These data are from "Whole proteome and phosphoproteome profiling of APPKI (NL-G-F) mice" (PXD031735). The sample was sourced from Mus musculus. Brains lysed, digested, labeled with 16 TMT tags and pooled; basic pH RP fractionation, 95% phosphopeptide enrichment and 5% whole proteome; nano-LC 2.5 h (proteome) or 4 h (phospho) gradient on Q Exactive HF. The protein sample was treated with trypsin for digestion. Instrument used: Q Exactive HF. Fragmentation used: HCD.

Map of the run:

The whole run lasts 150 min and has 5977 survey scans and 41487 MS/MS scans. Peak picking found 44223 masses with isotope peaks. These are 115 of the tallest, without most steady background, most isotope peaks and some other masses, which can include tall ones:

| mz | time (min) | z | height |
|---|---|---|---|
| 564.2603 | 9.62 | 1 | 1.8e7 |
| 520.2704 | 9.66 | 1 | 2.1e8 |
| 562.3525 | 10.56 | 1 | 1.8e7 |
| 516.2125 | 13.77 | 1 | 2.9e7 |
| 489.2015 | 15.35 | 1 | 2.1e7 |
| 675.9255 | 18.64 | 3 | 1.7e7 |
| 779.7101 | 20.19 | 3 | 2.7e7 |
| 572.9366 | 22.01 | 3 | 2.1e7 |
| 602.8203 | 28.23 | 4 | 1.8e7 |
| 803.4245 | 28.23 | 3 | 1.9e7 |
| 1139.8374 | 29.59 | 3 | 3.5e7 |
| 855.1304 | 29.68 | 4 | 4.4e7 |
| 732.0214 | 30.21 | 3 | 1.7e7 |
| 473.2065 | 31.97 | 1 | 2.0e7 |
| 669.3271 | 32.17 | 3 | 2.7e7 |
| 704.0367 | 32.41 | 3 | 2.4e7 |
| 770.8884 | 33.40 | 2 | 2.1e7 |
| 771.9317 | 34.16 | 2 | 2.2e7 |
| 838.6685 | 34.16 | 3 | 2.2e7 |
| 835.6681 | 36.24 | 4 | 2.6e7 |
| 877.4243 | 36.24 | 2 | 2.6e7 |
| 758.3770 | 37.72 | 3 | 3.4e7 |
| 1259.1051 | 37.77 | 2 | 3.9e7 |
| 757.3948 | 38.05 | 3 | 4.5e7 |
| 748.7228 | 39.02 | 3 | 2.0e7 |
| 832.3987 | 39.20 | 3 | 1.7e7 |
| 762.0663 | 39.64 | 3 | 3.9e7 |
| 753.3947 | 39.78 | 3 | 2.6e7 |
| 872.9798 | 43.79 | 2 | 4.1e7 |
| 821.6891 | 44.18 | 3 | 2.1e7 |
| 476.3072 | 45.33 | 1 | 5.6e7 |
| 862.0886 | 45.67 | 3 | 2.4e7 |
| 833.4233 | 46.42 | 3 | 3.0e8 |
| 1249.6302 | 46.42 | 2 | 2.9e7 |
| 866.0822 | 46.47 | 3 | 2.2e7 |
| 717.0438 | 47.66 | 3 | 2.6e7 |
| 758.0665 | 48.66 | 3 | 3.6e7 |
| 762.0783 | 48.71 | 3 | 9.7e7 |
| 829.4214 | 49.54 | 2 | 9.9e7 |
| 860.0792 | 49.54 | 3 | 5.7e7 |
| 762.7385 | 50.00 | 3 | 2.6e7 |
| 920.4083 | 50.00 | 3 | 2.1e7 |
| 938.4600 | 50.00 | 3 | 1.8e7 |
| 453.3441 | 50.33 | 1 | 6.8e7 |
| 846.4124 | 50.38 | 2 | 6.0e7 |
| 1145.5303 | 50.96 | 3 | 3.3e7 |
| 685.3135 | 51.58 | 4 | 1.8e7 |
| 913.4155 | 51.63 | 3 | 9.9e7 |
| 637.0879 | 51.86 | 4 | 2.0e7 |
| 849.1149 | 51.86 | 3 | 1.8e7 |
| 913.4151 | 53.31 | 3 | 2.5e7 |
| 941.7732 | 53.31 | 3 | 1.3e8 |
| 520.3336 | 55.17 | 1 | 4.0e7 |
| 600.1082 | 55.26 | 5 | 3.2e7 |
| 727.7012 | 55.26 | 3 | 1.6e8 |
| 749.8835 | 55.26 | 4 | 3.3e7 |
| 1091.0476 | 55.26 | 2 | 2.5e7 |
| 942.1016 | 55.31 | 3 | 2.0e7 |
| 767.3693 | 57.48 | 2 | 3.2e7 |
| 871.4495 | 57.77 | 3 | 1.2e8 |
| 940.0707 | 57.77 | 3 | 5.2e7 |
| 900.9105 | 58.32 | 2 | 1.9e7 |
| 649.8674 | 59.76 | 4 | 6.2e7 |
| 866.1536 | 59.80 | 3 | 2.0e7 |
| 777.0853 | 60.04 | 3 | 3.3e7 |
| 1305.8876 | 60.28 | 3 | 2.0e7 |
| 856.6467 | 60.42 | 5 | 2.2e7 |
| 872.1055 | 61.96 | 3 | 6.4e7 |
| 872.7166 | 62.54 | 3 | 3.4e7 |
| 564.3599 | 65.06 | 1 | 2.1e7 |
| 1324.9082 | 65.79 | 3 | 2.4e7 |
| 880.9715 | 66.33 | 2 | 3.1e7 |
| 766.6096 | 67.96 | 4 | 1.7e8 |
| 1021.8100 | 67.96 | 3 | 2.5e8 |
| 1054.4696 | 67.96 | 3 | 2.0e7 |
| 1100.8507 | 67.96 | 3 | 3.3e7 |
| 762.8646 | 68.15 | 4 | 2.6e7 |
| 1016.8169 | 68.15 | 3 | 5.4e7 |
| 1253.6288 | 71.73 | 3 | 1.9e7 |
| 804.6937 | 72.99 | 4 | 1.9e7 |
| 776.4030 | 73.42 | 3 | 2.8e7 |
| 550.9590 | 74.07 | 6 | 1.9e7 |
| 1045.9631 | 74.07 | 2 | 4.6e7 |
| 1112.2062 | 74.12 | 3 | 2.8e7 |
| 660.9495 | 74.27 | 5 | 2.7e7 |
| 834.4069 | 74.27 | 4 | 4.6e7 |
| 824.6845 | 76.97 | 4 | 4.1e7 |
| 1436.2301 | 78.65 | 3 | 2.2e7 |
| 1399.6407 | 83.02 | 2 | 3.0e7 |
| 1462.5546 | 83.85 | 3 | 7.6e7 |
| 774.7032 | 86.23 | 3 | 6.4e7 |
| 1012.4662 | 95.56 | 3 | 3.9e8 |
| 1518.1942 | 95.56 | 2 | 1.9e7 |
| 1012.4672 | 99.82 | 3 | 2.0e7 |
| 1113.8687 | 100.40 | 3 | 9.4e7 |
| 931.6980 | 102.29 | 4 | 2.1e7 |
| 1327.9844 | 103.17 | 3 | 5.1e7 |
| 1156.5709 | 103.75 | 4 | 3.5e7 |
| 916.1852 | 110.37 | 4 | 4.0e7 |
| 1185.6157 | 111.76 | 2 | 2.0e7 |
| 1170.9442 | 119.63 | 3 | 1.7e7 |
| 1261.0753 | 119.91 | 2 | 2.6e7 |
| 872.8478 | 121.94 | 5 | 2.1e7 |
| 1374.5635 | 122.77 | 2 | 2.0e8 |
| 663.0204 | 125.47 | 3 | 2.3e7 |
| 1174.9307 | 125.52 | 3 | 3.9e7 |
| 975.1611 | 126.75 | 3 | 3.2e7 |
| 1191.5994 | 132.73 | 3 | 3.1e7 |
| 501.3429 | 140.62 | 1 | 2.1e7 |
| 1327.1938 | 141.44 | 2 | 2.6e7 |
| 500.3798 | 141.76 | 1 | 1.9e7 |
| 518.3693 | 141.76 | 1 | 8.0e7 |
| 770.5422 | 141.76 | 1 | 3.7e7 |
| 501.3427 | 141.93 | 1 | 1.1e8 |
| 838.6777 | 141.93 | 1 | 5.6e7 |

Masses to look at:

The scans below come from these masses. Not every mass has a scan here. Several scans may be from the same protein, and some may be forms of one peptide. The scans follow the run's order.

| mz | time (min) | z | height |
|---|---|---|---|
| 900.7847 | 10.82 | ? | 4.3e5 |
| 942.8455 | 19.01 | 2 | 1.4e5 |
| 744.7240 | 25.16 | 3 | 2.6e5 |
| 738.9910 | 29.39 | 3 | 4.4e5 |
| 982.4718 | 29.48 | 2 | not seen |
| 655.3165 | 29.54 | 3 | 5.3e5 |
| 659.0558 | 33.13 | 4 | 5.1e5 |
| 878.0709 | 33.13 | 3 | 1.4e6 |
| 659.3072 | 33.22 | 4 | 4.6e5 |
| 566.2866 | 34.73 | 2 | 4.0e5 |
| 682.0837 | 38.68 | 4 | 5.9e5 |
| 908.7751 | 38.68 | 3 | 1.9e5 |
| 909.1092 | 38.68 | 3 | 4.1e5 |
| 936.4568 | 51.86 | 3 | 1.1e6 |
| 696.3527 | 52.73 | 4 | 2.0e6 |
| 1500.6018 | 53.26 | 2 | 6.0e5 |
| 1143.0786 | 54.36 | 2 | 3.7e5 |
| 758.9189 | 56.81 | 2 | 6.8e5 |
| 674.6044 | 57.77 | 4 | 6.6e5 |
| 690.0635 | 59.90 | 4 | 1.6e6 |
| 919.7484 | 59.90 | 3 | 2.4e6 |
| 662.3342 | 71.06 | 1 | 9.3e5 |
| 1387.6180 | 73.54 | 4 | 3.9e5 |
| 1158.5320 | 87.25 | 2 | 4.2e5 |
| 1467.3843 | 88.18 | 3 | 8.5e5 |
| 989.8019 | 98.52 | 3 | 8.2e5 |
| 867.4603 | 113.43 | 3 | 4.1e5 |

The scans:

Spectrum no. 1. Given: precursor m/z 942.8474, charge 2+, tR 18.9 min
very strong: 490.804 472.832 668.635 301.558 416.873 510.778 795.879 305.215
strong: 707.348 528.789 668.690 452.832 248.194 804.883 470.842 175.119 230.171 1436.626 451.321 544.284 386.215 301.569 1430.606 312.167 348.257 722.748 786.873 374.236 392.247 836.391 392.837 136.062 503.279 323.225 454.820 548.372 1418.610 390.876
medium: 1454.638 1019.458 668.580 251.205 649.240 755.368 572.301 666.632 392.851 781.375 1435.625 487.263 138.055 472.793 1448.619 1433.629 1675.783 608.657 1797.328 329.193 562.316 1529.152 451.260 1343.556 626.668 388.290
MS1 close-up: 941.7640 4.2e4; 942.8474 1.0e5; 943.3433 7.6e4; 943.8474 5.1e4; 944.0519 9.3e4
Sequence: [TMTpro]-S[Phospho]ES[Phospho]GGS[Phospho]EYGTGPGR (moderate, 70%)
Source protein: Chromodomain helicase DNA binding protein 3 (Chd3, B1AR17), if the peptide is right
Annotated peaks: 175.119: y1, 305.215: cleaved tag, 312.167: y3-NH3, 329.193: y3, 386.215: y4, 487.263: y5, 503.279: b2-H3PO4, 544.284: y6, 707.348: y7, 836.391: y8, 1019.458: y11-H3PO4

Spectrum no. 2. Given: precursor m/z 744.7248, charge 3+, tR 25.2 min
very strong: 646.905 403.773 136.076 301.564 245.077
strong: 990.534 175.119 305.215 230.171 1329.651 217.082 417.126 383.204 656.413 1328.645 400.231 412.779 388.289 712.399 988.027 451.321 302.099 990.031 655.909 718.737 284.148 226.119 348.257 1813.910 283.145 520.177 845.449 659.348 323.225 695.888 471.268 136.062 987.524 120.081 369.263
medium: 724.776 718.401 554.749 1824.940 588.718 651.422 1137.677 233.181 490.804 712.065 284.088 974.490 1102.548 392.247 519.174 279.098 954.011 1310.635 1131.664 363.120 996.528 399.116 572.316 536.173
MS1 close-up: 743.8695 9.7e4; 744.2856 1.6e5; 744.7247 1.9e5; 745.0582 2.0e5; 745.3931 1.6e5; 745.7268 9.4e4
Sequence: [TMTpro]-K[TMTpro]S[Phospho]PEQESVSTAPQR (very strong, 99%)
Source protein: Spartin (Spart, Q8R1X6)
Annotated peaks: 175.119: y1, 305.215: cleaved tag, 369.263: b1^2+, 383.204: y3-NH3, 400.231: y3, 403.773: b2-H3PO4^2+, 471.268: y4, 572.316: y5, 659.348: y6, 712.065: prec-H3PO4^3+, 712.399: prec-H3PO4^3+ isotope, 845.449: y8, 974.490: y9, 1102.548: y10, 1310.635: y12-H2O, 1328.645: y12, 1329.651: y12 isotope

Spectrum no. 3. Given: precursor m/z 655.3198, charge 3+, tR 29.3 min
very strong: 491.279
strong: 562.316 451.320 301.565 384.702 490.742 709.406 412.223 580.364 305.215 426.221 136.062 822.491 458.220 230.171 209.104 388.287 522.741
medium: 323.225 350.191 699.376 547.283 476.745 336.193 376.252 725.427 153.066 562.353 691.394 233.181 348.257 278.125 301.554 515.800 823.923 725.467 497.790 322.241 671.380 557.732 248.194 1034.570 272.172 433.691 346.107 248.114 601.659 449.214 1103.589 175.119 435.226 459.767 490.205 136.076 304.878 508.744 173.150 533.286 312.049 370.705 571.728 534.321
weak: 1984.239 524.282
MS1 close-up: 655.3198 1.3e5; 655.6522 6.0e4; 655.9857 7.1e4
Sequence: [TMTpro]-ADAHS[Phospho]M[Oxidation]ELEEK[TMTpro] (very strong, 99%)
Source protein: Secretogranin-1 (Chgb, P16014)
Annotated peaks: 209.104: int. AH, 305.215: cleaved tag, 348.257: a1, 350.191: b4^2+, 376.252: b1, 384.702: b5-H3PO4^2+, 433.691: b5^2+, 451.320: y1, 458.220: b6-H3PO4^2+, 491.279: b2, 522.741: b7-H3PO4^2+, 534.321: a3, 562.316: b3, 562.353: y2-H2O, 571.728: b7^2+, 580.364: y2, 671.380: a4, 691.394: y3-H2O, 699.376: b4, 709.406: y3, 822.491: y4, 1034.570: y6-CH4SO

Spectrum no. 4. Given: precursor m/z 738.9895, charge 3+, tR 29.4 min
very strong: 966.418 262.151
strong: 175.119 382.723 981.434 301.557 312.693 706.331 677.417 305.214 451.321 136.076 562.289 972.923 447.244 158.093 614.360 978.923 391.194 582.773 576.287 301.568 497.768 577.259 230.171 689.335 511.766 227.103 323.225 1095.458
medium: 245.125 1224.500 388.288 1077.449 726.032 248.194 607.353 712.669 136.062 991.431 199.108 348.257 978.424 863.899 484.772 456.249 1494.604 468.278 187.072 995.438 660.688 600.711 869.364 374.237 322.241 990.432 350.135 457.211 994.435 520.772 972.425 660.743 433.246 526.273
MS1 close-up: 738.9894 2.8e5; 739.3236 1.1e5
Sequence: [TMTpro]-YRAS[Phospho]EEEPEYGEESR (very strong, 99%)
Source protein: Secretogranin-1 (Chgb, P16014)
Annotated peaks: 136.076: immonium Y, 158.093: y1-NH3, 175.119: y1, 187.072: int. GE, 199.108: int. EP-CO, 227.103: int. EP, 245.125: y2-NH3, 262.151: y2, 305.214: cleaved tag, 312.693: b2^2+, 350.135: int. EYG, 382.723: b4-H3PO4^2+, 391.194: y3, 447.244: b5-H3PO4^2+, 468.278: b1, 511.766: b6-H3PO4^2+, 576.287: b7-H3PO4^2+, 577.259: y5, 607.353: b2-NH3, 689.335: b9-H3PO4^2+, 706.331: prec-H3PO4^3+, 863.899: b12-H3PO4^2+, 869.364: y7, 966.418: y8, 1077.449: y9-H2O, 1095.458: y9, 1224.500: y10

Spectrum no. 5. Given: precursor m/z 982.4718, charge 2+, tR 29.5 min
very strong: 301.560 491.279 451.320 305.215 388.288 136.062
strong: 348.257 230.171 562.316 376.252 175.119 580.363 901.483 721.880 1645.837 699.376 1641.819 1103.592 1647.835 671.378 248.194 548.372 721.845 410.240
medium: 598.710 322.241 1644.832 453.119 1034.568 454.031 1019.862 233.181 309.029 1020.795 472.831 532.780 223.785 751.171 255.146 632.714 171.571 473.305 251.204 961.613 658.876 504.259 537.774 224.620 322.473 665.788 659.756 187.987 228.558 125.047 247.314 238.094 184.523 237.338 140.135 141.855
The same neutral mass as scan 3, in a different charge state and at about the same time. The peaks in common include scan 3's b1, b2, b3, b4, y1 and y2.
Sequence: [TMTpro]-ADAHS[Phospho]M[Oxidation]ELEEK[TMTpro] (very strong, 99%)
Source protein: Secretogranin-1 (Chgb, P16014)
Annotated peaks: 305.215: cleaved tag, 348.257: a1, 376.252: b1, 451.320: y1, 491.279: b2, 562.316: b3, 580.363: y2, 671.378: a4, 699.376: b4, 1034.568: y6-CH4SO

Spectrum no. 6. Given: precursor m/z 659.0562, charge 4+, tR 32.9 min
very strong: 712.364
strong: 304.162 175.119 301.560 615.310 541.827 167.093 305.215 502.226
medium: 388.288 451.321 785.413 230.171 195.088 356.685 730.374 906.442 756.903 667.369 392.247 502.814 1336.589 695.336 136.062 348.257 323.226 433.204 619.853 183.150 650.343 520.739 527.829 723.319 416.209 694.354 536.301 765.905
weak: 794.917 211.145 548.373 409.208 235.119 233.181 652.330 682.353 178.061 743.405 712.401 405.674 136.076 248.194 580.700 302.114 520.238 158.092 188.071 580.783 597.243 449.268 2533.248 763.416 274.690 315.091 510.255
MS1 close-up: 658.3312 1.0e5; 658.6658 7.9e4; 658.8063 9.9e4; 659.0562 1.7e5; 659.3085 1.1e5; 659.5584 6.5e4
Sequence: [TMTpro]-SGSNK[TMTpro]SS[Phospho]YEGHPLS[Phospho]EER at M+1 (weak, 60%) / [TMTpro]-SGSNK[TMTpro]S[Phospho]SYEGHPLS[Phospho]EER at M+1 (very weak, 35%)
Source protein: Secretogranin-1 (Chgb, P16014)
Annotated peaks under the best match: 136.076: immonium Y, 158.092: y1-NH3, 167.093: int. GH-CO, 175.119: y1, 183.150: int. PL-CO, 195.088: int. GH, 211.145: int. PL, 235.119: int. HP, 304.162: y2, 305.215: cleaved tag, 356.685: y6-H3PO4^2+, 392.247: b1, 405.674: y6^2+, 433.204: y3, 449.268: b2, 502.226: y4-H3PO4, 536.301: b3, 541.827: b5^2+, 615.310: y5-H3PO4, 619.853: b7-H3PO4^2+, 650.343: b4, 712.364: y6-H3PO4, 765.905: b9-H3PO4^2+, 906.442: y8-H3PO4

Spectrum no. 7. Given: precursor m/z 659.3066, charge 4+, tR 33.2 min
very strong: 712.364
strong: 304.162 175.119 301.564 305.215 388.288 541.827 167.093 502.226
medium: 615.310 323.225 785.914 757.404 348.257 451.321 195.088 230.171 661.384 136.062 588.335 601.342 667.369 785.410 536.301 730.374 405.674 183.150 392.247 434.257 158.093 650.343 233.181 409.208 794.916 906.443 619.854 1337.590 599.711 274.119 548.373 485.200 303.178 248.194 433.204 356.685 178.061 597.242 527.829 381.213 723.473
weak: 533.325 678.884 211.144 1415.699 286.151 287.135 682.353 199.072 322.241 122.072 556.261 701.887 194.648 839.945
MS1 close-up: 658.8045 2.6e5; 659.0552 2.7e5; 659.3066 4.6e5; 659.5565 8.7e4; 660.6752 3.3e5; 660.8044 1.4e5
Sequence: [TMTpro]-SGSNK[TMTpro]SS[Phospho]YEGHPLS[Phospho]EER at M+2 (weak, 55%) / [TMTpro]-SGSNK[TMTpro]S[Phospho]SYEGHPLS[Phospho]EER at M+2 (very weak, 30%) / [TMTpro]-SGSNK[TMTpro]SSY[Phospho]EGHPLS[Phospho]EER at M+2 (very weak, 5%)
Source protein: Secretogranin-1 (Chgb, P16014)
Annotated peaks under the best match: 158.093: y1-NH3, 167.093: int. GH-CO, 175.119: y1, 183.150: int. PL-CO, 195.088: int. GH, 211.144: int. PL, 286.151: y2-H2O, 287.135: y2-NH3, 304.162: y2, 305.215: cleaved tag, 356.685: y6-H3PO4^2+, 392.247: b1, 405.674: y6^2+, 433.204: y3, 502.226: y4-H3PO4, 536.301: b3, 541.827: b5^2+, 615.310: y5-H3PO4, 619.854: b7-H3PO4^2+, 650.343: b4, 712.364: y6-H3PO4, 906.443: y8-H3PO4

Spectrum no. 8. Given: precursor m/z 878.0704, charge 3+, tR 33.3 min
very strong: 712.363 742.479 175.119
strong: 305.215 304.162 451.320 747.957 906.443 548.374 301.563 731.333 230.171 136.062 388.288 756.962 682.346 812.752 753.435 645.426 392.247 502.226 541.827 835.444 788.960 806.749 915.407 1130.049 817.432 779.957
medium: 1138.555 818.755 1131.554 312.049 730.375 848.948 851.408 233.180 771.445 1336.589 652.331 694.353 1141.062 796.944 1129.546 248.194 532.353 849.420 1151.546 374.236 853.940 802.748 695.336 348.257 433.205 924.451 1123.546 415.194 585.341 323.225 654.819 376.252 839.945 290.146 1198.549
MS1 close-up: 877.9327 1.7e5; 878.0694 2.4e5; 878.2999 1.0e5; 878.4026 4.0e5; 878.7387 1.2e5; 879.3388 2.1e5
Sequence: [TMTpro]-SGSNK[TMTpro]SS[Phospho]YEGHPLS[Phospho]EER (weak, 60%) / [TMTpro]-SGSNK[TMTpro]SSY[Phospho]EGHPLS[Phospho]EER (very weak, 25%) / [TMTpro]-SGSNK[TMTpro]S[Phospho]SYEGHPLS[Phospho]EER (very weak, 10%)
Source protein: Secretogranin-1 (Chgb, P16014)
Annotated peaks under the best match: 175.119: y1, 304.162: y2, 305.215: cleaved tag, 392.247: b1, 415.194: y3-H2O, 433.205: y3, 502.226: y4-H3PO4, 541.827: b5^2+, 585.341: b6^2+, 712.363: y6-H3PO4, 849.420: y7-H3PO4, 906.443: y8-H3PO4, 1198.549: y10-H3PO4

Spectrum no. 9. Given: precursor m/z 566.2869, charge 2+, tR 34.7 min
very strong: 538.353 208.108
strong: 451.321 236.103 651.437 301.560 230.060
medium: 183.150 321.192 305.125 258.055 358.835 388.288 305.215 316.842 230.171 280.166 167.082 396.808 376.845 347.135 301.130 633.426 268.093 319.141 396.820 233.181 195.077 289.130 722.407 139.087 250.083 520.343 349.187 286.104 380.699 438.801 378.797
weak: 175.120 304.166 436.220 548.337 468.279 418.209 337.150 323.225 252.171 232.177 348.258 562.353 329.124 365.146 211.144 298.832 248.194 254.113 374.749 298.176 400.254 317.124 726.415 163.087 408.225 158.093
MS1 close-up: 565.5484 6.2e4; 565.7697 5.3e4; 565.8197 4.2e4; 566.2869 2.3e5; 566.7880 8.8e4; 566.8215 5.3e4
Sequence: [Acetyl]-SSS[Phospho]PLSK[TMTpro] (weak, 40%) / [Acetyl]-SS[Phospho]SPLSK[TMTpro] (very weak, 15%)
Source protein: Ubiquitin-like modifier-activating enzyme 1 (Uba1, Q02053), if the peptide is right
Annotated peaks under the best match: 280.166: int. PLS-H2O, 286.104: b3-H3PO4, 298.176: int. PLS, 305.215: cleaved tag, 374.749: y4^2+, 451.321: y1, 520.343: y2-H2O, 538.353: y2, 633.426: y3-H2O, 651.437: y3

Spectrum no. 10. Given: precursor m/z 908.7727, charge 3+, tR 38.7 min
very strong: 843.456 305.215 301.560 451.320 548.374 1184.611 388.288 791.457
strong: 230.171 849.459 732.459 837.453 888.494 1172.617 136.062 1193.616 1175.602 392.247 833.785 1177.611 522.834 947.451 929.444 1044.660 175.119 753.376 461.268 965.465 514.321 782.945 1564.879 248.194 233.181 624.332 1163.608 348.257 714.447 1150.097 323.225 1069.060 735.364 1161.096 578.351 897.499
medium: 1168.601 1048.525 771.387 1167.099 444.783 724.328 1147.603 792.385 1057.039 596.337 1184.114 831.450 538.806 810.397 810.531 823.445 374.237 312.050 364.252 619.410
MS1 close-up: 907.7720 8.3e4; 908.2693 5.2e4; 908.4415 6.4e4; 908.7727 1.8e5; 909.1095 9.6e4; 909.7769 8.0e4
Sequence: [TMTpro]-SS[Phospho]YEGHPLS[Phospho]EERRPSPK[TMTpro] (weak, 40%) / [TMTpro]-SS[Phospho]YEGHPLSEERRPS[Phospho]PK[TMTpro] (very weak, 35%) / [TMTpro]-S[Phospho]SYEGHPLS[Phospho]EERRPSPK[TMTpro] (very weak, 15%) / [TMTpro]-S[Phospho]SYEGHPLSEERRPS[Phospho]PK[TMTpro] (very weak, 10%)
Source protein: Secretogranin-1 (Chgb, P16014)
Annotated peaks under the best match: 305.215: cleaved tag, 364.252: a1, 392.247: b1, 444.783: y5^2+, 451.320: y1, 461.268: b2-H3PO4, 514.321: y6-NH3^2+, 522.834: y6^2+, 548.374: y2, 578.351: y7-H2O^2+, 624.332: b3-H3PO4, 714.447: y4-H2O, 732.459: y4, 753.376: b4-H3PO4, 791.457: y11-H3PO4^2+, 810.397: b5-H3PO4, 888.494: y13-H3PO4^2+, 947.451: b6-H3PO4, 1044.660: y6

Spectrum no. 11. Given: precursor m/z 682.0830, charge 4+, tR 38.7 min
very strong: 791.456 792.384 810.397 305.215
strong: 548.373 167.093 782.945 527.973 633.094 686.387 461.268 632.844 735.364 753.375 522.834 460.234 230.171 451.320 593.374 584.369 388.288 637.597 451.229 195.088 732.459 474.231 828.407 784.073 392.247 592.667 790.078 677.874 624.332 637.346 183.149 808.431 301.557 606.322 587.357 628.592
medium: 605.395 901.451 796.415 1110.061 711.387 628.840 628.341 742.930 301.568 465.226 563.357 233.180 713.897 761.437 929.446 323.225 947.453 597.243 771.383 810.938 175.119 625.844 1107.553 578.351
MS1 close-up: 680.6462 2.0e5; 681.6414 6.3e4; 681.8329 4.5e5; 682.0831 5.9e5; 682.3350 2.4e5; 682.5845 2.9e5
Sequence: [TMTpro]-SS[Phospho]YEGHPLS[Phospho]EERRPSPK[TMTpro] at M+1 (weak, 55%) / [TMTpro]-SS[Phospho]YEGHPLSEERRPS[Phospho]PK[TMTpro] at M+1 (weak, 40%)
Source protein: Secretogranin-1 (Chgb, P16014)
Annotated peaks under the best match: 305.215: cleaved tag, 392.247: b1, 451.320: y1, 461.268: b2-H3PO4, 474.231: b6-H3PO4^2+, 522.834: y6^2+, 548.373: y2, 578.351: y7-H2O^2+, 587.357: y7^2+, 606.322: y12^3+, 624.332: b3-H3PO4, 686.387: y9-H3PO4^2+, 732.459: y4, 742.930: y10-H3PO4^2+, 753.375: b4-H3PO4, 791.456: y11-H3PO4^2+, 810.397: b5-H3PO4, 947.453: b6-H3PO4

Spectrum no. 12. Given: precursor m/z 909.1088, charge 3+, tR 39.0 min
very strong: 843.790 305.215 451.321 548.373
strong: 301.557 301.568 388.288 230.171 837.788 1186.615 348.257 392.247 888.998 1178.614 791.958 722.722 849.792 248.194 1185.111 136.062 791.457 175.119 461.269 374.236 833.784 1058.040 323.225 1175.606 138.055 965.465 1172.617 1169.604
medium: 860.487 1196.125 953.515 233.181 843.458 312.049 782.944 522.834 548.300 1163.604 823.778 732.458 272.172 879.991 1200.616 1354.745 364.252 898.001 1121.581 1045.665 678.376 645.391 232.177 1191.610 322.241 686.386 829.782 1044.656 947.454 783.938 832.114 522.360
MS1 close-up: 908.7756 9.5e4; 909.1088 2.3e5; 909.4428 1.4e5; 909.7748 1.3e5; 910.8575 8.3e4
Sequence: [TMTpro]-SS[Phospho]YEGHPLS[Phospho]EERRPSPK[TMTpro] at M+1 (moderate, 70%) / [TMTpro]-S[Phospho]SYEGHPLS[Phospho]EERRPSPK[TMTpro] at M+1 (very weak, 25%)
Source protein: Secretogranin-1 (Chgb, P16014)
Annotated peaks under the best match: 305.215: cleaved tag, 364.252: a1, 392.247: b1, 451.321: y1, 461.269: b2-H3PO4, 522.834: y6^2+, 548.373: y2, 686.386: y9-H3PO4^2+, 732.458: y4, 791.457: y11-H3PO4^2+, 791.958: y11-H3PO4^2+ isotope, 947.454: b6-H3PO4, 1044.656: y6, 1045.665: y6 isotope

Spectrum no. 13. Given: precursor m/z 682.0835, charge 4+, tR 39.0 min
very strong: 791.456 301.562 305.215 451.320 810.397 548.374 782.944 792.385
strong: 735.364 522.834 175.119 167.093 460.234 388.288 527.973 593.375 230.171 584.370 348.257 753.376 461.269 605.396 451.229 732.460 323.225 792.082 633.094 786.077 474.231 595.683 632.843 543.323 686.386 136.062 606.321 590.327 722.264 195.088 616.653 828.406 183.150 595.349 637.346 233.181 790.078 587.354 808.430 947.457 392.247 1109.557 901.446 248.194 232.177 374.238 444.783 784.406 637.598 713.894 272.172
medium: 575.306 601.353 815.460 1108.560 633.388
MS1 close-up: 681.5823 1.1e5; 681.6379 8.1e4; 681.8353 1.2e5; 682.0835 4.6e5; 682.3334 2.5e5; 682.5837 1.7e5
Sequence: [TMTpro]-SS[Phospho]YEGHPLS[Phospho]EERRPSPK[TMTpro] at M+1 (weak, 55%) / [TMTpro]-S[Phospho]SYEGHPLS[Phospho]EERRPSPK[TMTpro] at M+1 (very weak, 25%) / [TMTpro]-SS[Phospho]YEGHPLSEERRPS[Phospho]PK[TMTpro] at M+1 (very weak, 10%)
Source protein: Secretogranin-1 (Chgb, P16014)
Annotated peaks under the best match: 305.215: cleaved tag, 392.247: b1, 444.783: y5^2+, 451.320: y1, 461.269: b2-H3PO4, 474.231: b6-H3PO4^2+, 522.834: y6^2+, 548.374: y2, 587.354: y7^2+, 606.321: y12^3+, 686.386: y9-H3PO4^2+, 732.460: y4, 753.376: b4-H3PO4, 791.456: y11-H3PO4^2+, 810.397: b5-H3PO4, 947.457: b6-H3PO4

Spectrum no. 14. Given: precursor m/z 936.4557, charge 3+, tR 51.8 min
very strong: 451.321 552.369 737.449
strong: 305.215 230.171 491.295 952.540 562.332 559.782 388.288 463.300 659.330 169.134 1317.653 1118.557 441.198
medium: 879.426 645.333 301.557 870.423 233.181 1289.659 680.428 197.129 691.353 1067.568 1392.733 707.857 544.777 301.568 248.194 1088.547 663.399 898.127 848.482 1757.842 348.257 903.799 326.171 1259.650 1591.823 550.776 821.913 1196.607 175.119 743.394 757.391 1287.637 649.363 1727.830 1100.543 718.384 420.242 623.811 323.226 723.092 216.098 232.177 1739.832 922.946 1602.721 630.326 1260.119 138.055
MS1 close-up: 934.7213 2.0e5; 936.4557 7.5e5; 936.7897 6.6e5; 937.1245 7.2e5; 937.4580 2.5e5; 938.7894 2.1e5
Sequence: [TMTpro]-WASS[Phospho]REDAGAPVEDSQGQTK[TMTpro] (strong, 95%)
Source protein: Secretogranin-1 (Chgb, P16014)
Annotated peaks: 169.134: int. PV-CO, 197.129: int. PV, 216.098: int. SQ, 305.215: cleaved tag, 326.171: int. PVE, 441.198: int. PVED, 451.321: y1, 463.300: a1, 491.295: b1, 552.369: y2, 559.782: b7-H3PO4^2+, 562.332: b2, 623.811: b9-H3PO4^2+, 649.363: b3, 659.330: b10-H3PO4^2+, 663.399: y3-NH3, 680.428: y3, 707.857: b11-H3PO4^2+, 718.384: b4-H3PO4, 737.449: y4, 757.391: b12-H3PO4^2+, 821.913: b13-H3PO4^2+, 848.482: y5-NH3, 879.426: b14-H3PO4^2+, 903.799: prec-H3PO4^3+, 922.946: b15-H3PO4^2+, 952.540: y6, 1067.568: y7, 1118.557: b7-H3PO4, 1196.607: y8, 1317.653: b10-H3PO4, 1392.733: y10, 1591.823: y13, 1757.842: b14-H3PO4

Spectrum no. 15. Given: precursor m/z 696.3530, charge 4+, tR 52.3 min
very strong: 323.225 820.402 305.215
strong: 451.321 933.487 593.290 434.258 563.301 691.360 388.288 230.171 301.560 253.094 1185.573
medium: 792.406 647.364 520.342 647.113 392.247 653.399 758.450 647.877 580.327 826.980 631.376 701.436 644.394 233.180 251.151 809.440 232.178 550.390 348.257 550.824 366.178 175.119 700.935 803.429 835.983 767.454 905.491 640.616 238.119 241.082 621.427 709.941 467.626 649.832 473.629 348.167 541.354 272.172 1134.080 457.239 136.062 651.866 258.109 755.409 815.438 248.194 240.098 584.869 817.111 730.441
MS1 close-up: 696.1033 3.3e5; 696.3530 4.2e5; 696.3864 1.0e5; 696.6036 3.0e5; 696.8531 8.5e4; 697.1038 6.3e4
Sequence: unidentified

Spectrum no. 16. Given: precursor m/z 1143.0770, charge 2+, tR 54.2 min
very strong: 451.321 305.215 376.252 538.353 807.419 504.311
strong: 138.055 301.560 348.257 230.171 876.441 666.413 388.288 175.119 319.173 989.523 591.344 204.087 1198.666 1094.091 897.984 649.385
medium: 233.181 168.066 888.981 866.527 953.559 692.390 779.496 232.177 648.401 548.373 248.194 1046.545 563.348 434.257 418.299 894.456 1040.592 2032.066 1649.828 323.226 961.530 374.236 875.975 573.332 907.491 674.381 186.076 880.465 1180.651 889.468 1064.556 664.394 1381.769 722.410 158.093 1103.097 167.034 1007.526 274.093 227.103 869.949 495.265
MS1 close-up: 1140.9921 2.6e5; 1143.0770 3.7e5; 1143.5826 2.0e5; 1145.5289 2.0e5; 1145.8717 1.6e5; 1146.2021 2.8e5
Sequence: [TMTpro]-AQSTDSLGT[Phospho]SSSLQSK[TMTpro] (weak, 50%) / [TMTpro]-AQSTDS[Phospho]LGTSSSLQSK[TMTpro] (weak, 45%)
Source protein: Rab GTPase-binding effector protein 1 (Rabep1, O35551)
Annotated peaks under the best match: 305.215: cleaved tag, 348.257: a1, 376.252: b1, 451.321: y1, 504.311: b2, 538.353: y2, 563.348: a3, 573.332: b3-H2O, 591.344: b3, 648.401: y3-H2O, 649.385: y3-NH3, 664.394: a4, 666.413: y3, 674.381: b4-H2O, 692.390: b4, 779.496: y4, 807.419: b5, 866.527: y5, 876.441: b6-H2O, 894.456: b6, 953.559: y6, 989.523: b7-H2O, 1007.526: b7, 1040.592: y7, 1046.545: b8-H2O, 1064.556: b8, 1094.091: prec-H3PO4^2+, 1180.651: y9-H3PO4, 1649.828: b14-H3PO4

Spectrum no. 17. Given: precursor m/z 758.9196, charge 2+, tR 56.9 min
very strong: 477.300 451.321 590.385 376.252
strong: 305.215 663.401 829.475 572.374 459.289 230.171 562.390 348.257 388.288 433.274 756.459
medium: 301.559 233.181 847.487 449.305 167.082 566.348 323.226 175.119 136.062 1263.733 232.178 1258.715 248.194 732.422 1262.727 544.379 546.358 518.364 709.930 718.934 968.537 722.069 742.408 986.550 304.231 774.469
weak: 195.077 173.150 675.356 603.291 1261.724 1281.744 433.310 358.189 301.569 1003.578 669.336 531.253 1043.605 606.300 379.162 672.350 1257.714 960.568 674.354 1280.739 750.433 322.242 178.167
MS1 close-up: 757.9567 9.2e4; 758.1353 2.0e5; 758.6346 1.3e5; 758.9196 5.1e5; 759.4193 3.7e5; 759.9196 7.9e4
Sequence: [TMTpro]-ATLPS[Phospho]PDK[TMTpro] (very strong, 99%)
Source protein: Ubiquitin-like modifier-activating enzyme 1 (Uba1, Q02053)
Annotated peaks: 305.215: cleaved tag, 348.257: a1, 376.252: b1, 433.310: y1-H2O, 449.305: a2, 451.321: y1, 459.289: b2-H2O, 477.300: b2, 562.390: a3, 566.348: y2, 572.374: b3-H2O, 590.385: b3, 663.401: y3, 709.930: prec-H3PO4^2+, 732.422: y4-H3PO4, 756.459: b5-H3PO4, 829.475: y5-H3PO4, 968.537: b7-H3PO4, 1043.605: y7-H3PO4

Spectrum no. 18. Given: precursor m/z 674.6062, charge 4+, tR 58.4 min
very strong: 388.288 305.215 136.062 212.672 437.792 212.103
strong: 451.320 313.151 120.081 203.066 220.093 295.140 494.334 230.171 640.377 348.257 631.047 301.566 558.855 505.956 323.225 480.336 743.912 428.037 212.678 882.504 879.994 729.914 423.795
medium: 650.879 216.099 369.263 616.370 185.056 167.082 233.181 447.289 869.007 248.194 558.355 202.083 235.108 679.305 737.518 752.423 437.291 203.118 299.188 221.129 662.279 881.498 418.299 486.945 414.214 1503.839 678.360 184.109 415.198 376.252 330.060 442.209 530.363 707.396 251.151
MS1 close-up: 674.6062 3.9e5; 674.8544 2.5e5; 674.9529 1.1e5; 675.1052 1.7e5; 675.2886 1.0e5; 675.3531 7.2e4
Sequence: [TMTpro]-K[TMTpro]HIEDS[Phospho]GEK[TMTpro]PNTFSN (moderate, 65%)
Source protein: Secretogranin-1 (Chgb, P16014), if the peptide is right
Annotated peaks: 120.081: immonium F, 202.083: y2-H2O, 203.066: y2-NH3, 220.093: y2, 295.140: int. PNT-H2O, 305.215: cleaved tag, 313.151: int. PNT, 369.263: b1^2+, 437.792: b2^2+, 494.334: b3^2+, 558.855: b4^2+, 616.370: b5^2+, 650.879: b6-H3PO4^2+, 662.279: y6-NH3, 679.305: y6, 737.518: b1, 743.912: b8-H3PO4^2+

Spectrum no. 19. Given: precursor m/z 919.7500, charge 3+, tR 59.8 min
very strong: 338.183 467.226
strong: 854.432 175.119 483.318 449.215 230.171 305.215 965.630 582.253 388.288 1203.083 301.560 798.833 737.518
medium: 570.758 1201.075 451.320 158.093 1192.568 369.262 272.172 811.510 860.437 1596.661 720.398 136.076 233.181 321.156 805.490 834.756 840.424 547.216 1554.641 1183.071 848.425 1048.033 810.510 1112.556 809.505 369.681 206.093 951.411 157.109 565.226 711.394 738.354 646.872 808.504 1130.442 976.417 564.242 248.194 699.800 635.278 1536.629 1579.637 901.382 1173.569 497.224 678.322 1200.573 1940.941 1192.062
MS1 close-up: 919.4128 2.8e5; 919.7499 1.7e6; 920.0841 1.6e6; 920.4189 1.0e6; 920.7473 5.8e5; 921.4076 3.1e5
Sequence: [TMTpro]-K[TMTpro]LDS[Phospho]EEEFGS[Phospho]ERDEYR (very strong, 99%)
Source protein: Chromodomain helicase DNA binding protein 3 (Chd3, B1AR17)
Annotated peaks: 136.076: immonium Y, 157.109: y1-H2O, 158.093: y1-NH3, 175.119: y1, 305.215: cleaved tag, 321.156: y2-NH3, 338.183: y2, 369.262: b1^2+, 369.681: y5^2+, 449.215: y3-H2O, 467.226: y3, 483.318: b3^2+, 497.224: y8-H3PO4^2+, 564.242: y4-H2O, 565.226: y4-NH3, 570.758: y9-H3PO4^2+, 582.253: y4, 635.278: y10-H3PO4^2+, 646.872: b6-H3PO4^2+, 699.800: y11-H3PO4^2+, 711.394: b7-H3PO4^2+, 737.518: b1, 738.354: y5, 965.630: b3

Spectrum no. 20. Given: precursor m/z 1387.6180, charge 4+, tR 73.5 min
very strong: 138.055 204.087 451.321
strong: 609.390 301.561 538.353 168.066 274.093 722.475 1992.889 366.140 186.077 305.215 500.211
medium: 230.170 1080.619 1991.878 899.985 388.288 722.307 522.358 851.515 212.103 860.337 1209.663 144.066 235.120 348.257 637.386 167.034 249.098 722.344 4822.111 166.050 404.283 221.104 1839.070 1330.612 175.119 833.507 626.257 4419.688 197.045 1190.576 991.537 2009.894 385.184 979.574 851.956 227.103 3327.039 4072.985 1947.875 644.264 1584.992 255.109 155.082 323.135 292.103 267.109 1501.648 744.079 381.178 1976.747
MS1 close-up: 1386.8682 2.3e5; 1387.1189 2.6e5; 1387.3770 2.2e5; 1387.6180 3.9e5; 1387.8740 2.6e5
Sequence: unknown

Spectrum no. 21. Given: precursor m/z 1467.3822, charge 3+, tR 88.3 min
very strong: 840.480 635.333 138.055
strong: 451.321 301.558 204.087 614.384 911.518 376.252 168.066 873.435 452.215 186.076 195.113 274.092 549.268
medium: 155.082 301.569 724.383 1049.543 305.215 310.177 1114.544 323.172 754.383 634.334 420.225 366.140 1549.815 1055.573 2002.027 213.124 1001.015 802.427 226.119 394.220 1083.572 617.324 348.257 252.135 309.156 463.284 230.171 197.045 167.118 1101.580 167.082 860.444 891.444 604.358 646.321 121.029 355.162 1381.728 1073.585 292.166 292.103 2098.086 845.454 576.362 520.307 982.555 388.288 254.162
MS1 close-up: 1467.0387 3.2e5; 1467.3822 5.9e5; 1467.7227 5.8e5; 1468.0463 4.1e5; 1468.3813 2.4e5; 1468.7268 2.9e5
Sequence: [TMTpro]-ASGDPGAGGAS[Phospho]PRAS[Phospho]PLPPPPPPPGAEPAGPGSTAAPEYK[TMTpro] at M+1 (strong, 90%)
Source protein: Putative RNA-binding protein 15B (Rbm15b, Q6PHZ5)
Annotated peaks: 155.082: int. PG, 167.118: int. PP-CO, 195.113: int. PP, 226.119: int. PGA, 252.135: int. PPG, 254.162: int. PR, 292.166: int. PPP, 305.215: cleaved tag, 323.172: int. PPGA, 348.257: a1, 355.162: int. PGAE, 376.252: b1, 420.225: int. PPPGA, 451.321: y1, 452.215: int. PPGAE, 463.284: b2, 520.307: b3, 549.268: int. PPPGAE, 614.384: y2, 617.324: b4-H2O, 635.333: b4, 840.480: y4, 860.444: b7, 911.518: y5, 982.555: y6, 1001.015: y18^2+, 1049.543: y19^2+, 1114.544: b11-H3PO4, 1381.728: y11, 1549.815: y13, 2098.086: y19

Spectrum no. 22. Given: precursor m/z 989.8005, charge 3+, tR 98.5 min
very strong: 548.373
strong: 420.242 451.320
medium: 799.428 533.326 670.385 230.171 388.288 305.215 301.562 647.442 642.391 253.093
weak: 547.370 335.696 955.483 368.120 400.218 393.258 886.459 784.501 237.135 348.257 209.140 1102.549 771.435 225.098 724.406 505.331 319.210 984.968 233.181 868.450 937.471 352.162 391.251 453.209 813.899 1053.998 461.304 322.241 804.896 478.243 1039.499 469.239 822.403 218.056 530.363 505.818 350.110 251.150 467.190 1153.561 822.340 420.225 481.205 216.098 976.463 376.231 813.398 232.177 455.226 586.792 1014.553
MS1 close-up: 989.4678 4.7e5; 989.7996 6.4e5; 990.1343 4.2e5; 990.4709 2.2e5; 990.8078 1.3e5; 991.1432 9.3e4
Sequence: [TMTpro]-DLHESS[Phospho]FSLSGS[Phospho]QIDDHVPK[TMTpro] at M+1 (very weak, 30%) / [TMTpro]-DLHESS[Phospho]FSLS[Phospho]GSQIDDHVPK[TMTpro] at M+1 (very weak, 25%) / [TMTpro]-DLHESS[Phospho]FS[Phospho]LSGSQIDDHVPK[TMTpro] at M+1 (very weak, 25%)
Source protein: Dihydropyrimidinase-related protein 5 (Dpysl5, Q9EQF6), if the peptide is right
Annotated peaks under the best match: 209.140: int. HV-CO, 225.098: int. DH-CO, 237.135: int. HV, 251.150: int. LH, 253.093: int. DH, 305.215: cleaved tag, 335.696: b3^2+, 352.162: int. DHV, 368.120: int. DDH, 400.218: b4^2+, 420.242: b1, 451.320: y1, 467.190: int. DDHV, 478.243: b6-H3PO4^2+, 481.205: int. IDDH, 505.331: a2, 530.363: y2-H2O, 533.326: b2, 548.373: y2, 642.391: a3, 647.442: y3, 670.385: b3, 771.435: a4, 784.501: y4, 799.428: b4, 868.450: b5-H2O, 886.459: b5, 955.483: b6-H3PO4, 1014.553: y6, 1102.549: b7-H3PO4

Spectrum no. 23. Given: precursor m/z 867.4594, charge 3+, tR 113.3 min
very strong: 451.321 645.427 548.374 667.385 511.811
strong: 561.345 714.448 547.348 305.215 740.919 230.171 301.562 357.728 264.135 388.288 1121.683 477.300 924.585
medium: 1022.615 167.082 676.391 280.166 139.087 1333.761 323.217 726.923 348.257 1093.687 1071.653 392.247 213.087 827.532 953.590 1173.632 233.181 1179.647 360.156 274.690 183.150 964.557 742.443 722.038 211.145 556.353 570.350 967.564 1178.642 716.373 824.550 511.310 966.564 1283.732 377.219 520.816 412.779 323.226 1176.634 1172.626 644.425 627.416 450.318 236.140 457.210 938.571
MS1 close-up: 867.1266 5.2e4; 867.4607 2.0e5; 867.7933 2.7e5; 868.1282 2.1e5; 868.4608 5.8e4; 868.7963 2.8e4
Sequence: [TMTpro]-SK[TMTpro]ES[Phospho]VPDFPLS[Phospho]PPK[TMTpro] (very strong, 99%)
Source protein: Stathmin (Stmn1, P54227)
Annotated peaks: 183.150: int. PL-CO, 211.145: int. PL, 213.087: int. PD, 274.690: y2^2+, 305.215: cleaved tag, 323.217: y3^2+, 357.728: y4-H3PO4^2+, 360.156: int. PDF, 392.247: b1, 412.779: b2^2+, 451.321: y1, 457.210: int. PDFP, 477.300: b3^2+, 511.811: b4-H3PO4^2+, 548.374: y2, 561.345: b5-H3PO4^2+, 627.416: y3-H2O, 645.427: y3, 667.385: b7-H3PO4^2+, 714.448: y4-H3PO4, 716.373: b7^2+, 740.919: b8-H3PO4^2+, 824.550: b2, 827.532: y5-H3PO4, 924.585: y6-H3PO4, 953.590: b3, 1022.615: b4-H3PO4, 1071.653: y7-H3PO4, 1121.683: b5-H3PO4, 1283.732: y9-H3PO4, 1333.761: b7-H3PO4

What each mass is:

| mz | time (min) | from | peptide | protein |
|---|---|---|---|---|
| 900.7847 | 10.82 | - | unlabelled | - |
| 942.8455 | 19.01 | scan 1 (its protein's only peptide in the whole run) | [TMTpro]-S[Phospho]ES[Phospho]GGS[Phospho]EYGTGPGR (uncertain) | Chd3, if the peptide is right (rests on one peptide) |
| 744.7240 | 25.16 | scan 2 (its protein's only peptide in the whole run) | [TMTpro]-K[TMTpro]S[Phospho]PEQESVSTAPQR | Spart (rests on one peptide) |
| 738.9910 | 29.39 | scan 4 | [TMTpro]-YRAS[Phospho]EEEPEYGEESR | Chgb |
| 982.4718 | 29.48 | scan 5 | [TMTpro]-ADAHS[Phospho]M[Oxidation]ELEEK[TMTpro] | Chgb |
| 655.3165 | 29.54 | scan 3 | [TMTpro]-ADAHS[Phospho]M[Oxidation]ELEEK[TMTpro] | Chgb |
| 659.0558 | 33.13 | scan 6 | [TMTpro]-SGSNK[TMTpro]SS[Phospho]YEGHPLS[Phospho]EER at M+1 (site uncertain) | Chgb |
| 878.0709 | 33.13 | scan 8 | [TMTpro]-SGSNK[TMTpro]SS[Phospho]YEGHPLS[Phospho]EER (site uncertain) | Chgb |
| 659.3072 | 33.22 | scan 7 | [TMTpro]-SGSNK[TMTpro]SS[Phospho]YEGHPLS[Phospho]EER at M+2 (site uncertain) | Chgb |
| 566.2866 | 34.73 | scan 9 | [Acetyl]-SSS[Phospho]PLSK[TMTpro] (only a guess) | Uba1, if the peptide is right |
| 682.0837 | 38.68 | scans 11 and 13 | [TMTpro]-SS[Phospho]YEGHPLS[Phospho]EERRPSPK[TMTpro] at M+1 (site uncertain) | Chgb |
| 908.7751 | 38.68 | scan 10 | [TMTpro]-SS[Phospho]YEGHPLS[Phospho]EERRPSPK[TMTpro] (site uncertain) | Chgb |
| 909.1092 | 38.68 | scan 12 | [TMTpro]-SS[Phospho]YEGHPLS[Phospho]EERRPSPK[TMTpro] at M+1 (site uncertain) | Chgb |
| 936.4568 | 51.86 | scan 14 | [TMTpro]-WASS[Phospho]REDAGAPVEDSQGQTK[TMTpro] | Chgb |
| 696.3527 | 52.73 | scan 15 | unlabelled | - |
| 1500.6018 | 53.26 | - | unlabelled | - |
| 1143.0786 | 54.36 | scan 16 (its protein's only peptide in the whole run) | [TMTpro]-AQSTDSLGT[Phospho]SSSLQSK[TMTpro] (site uncertain) | Rabep1 (rests on one peptide) |
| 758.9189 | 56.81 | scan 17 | [TMTpro]-ATLPS[Phospho]PDK[TMTpro] | Uba1 |
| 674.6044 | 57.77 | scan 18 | [TMTpro]-K[TMTpro]HIEDS[Phospho]GEK[TMTpro]PNTFSN (uncertain) | Chgb, if the peptide is right |
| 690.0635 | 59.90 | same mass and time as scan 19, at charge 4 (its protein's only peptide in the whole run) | [TMTpro]-K[TMTpro]LDS[Phospho]EEEFGS[Phospho]ERDEYR | Chd3 (rests on one peptide) |
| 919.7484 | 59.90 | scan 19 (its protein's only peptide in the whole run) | [TMTpro]-K[TMTpro]LDS[Phospho]EEEFGS[Phospho]ERDEYR | Chd3 (rests on one peptide) |
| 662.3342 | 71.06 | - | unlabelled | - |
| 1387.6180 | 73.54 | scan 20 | unlabelled | - |
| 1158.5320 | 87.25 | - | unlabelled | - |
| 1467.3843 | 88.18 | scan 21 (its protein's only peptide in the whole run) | [TMTpro]-ASGDPGAGGAS[Phospho]PRAS[Phospho]PLPPPPPPPGAEPAGPGSTAAPEYK[TMTpro] at M+1 | Rbm15b (rests on one peptide) |
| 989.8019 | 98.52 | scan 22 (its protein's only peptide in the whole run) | [TMTpro]-DLHESS[Phospho]FSLSGS[Phospho]QIDDHVPK[TMTpro] at M+1 (only a guess) | Dpysl5, if the peptide is right (rests on one peptide) |
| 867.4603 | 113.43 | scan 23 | [TMTpro]-SK[TMTpro]ES[Phospho]VPDFPLS[Phospho]PPK[TMTpro] | Stmn1 |

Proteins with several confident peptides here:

- Scans 3, 4, 5, 6, 7, 8, 10, 11, 12, 13 and 14: 5 peptides of Secretogranin-1 (Chgb, P16014). These scans cover residues 97-116, 216-226, 295-316 and 339-353 of its 677 residues. Scan 18 may belong here too.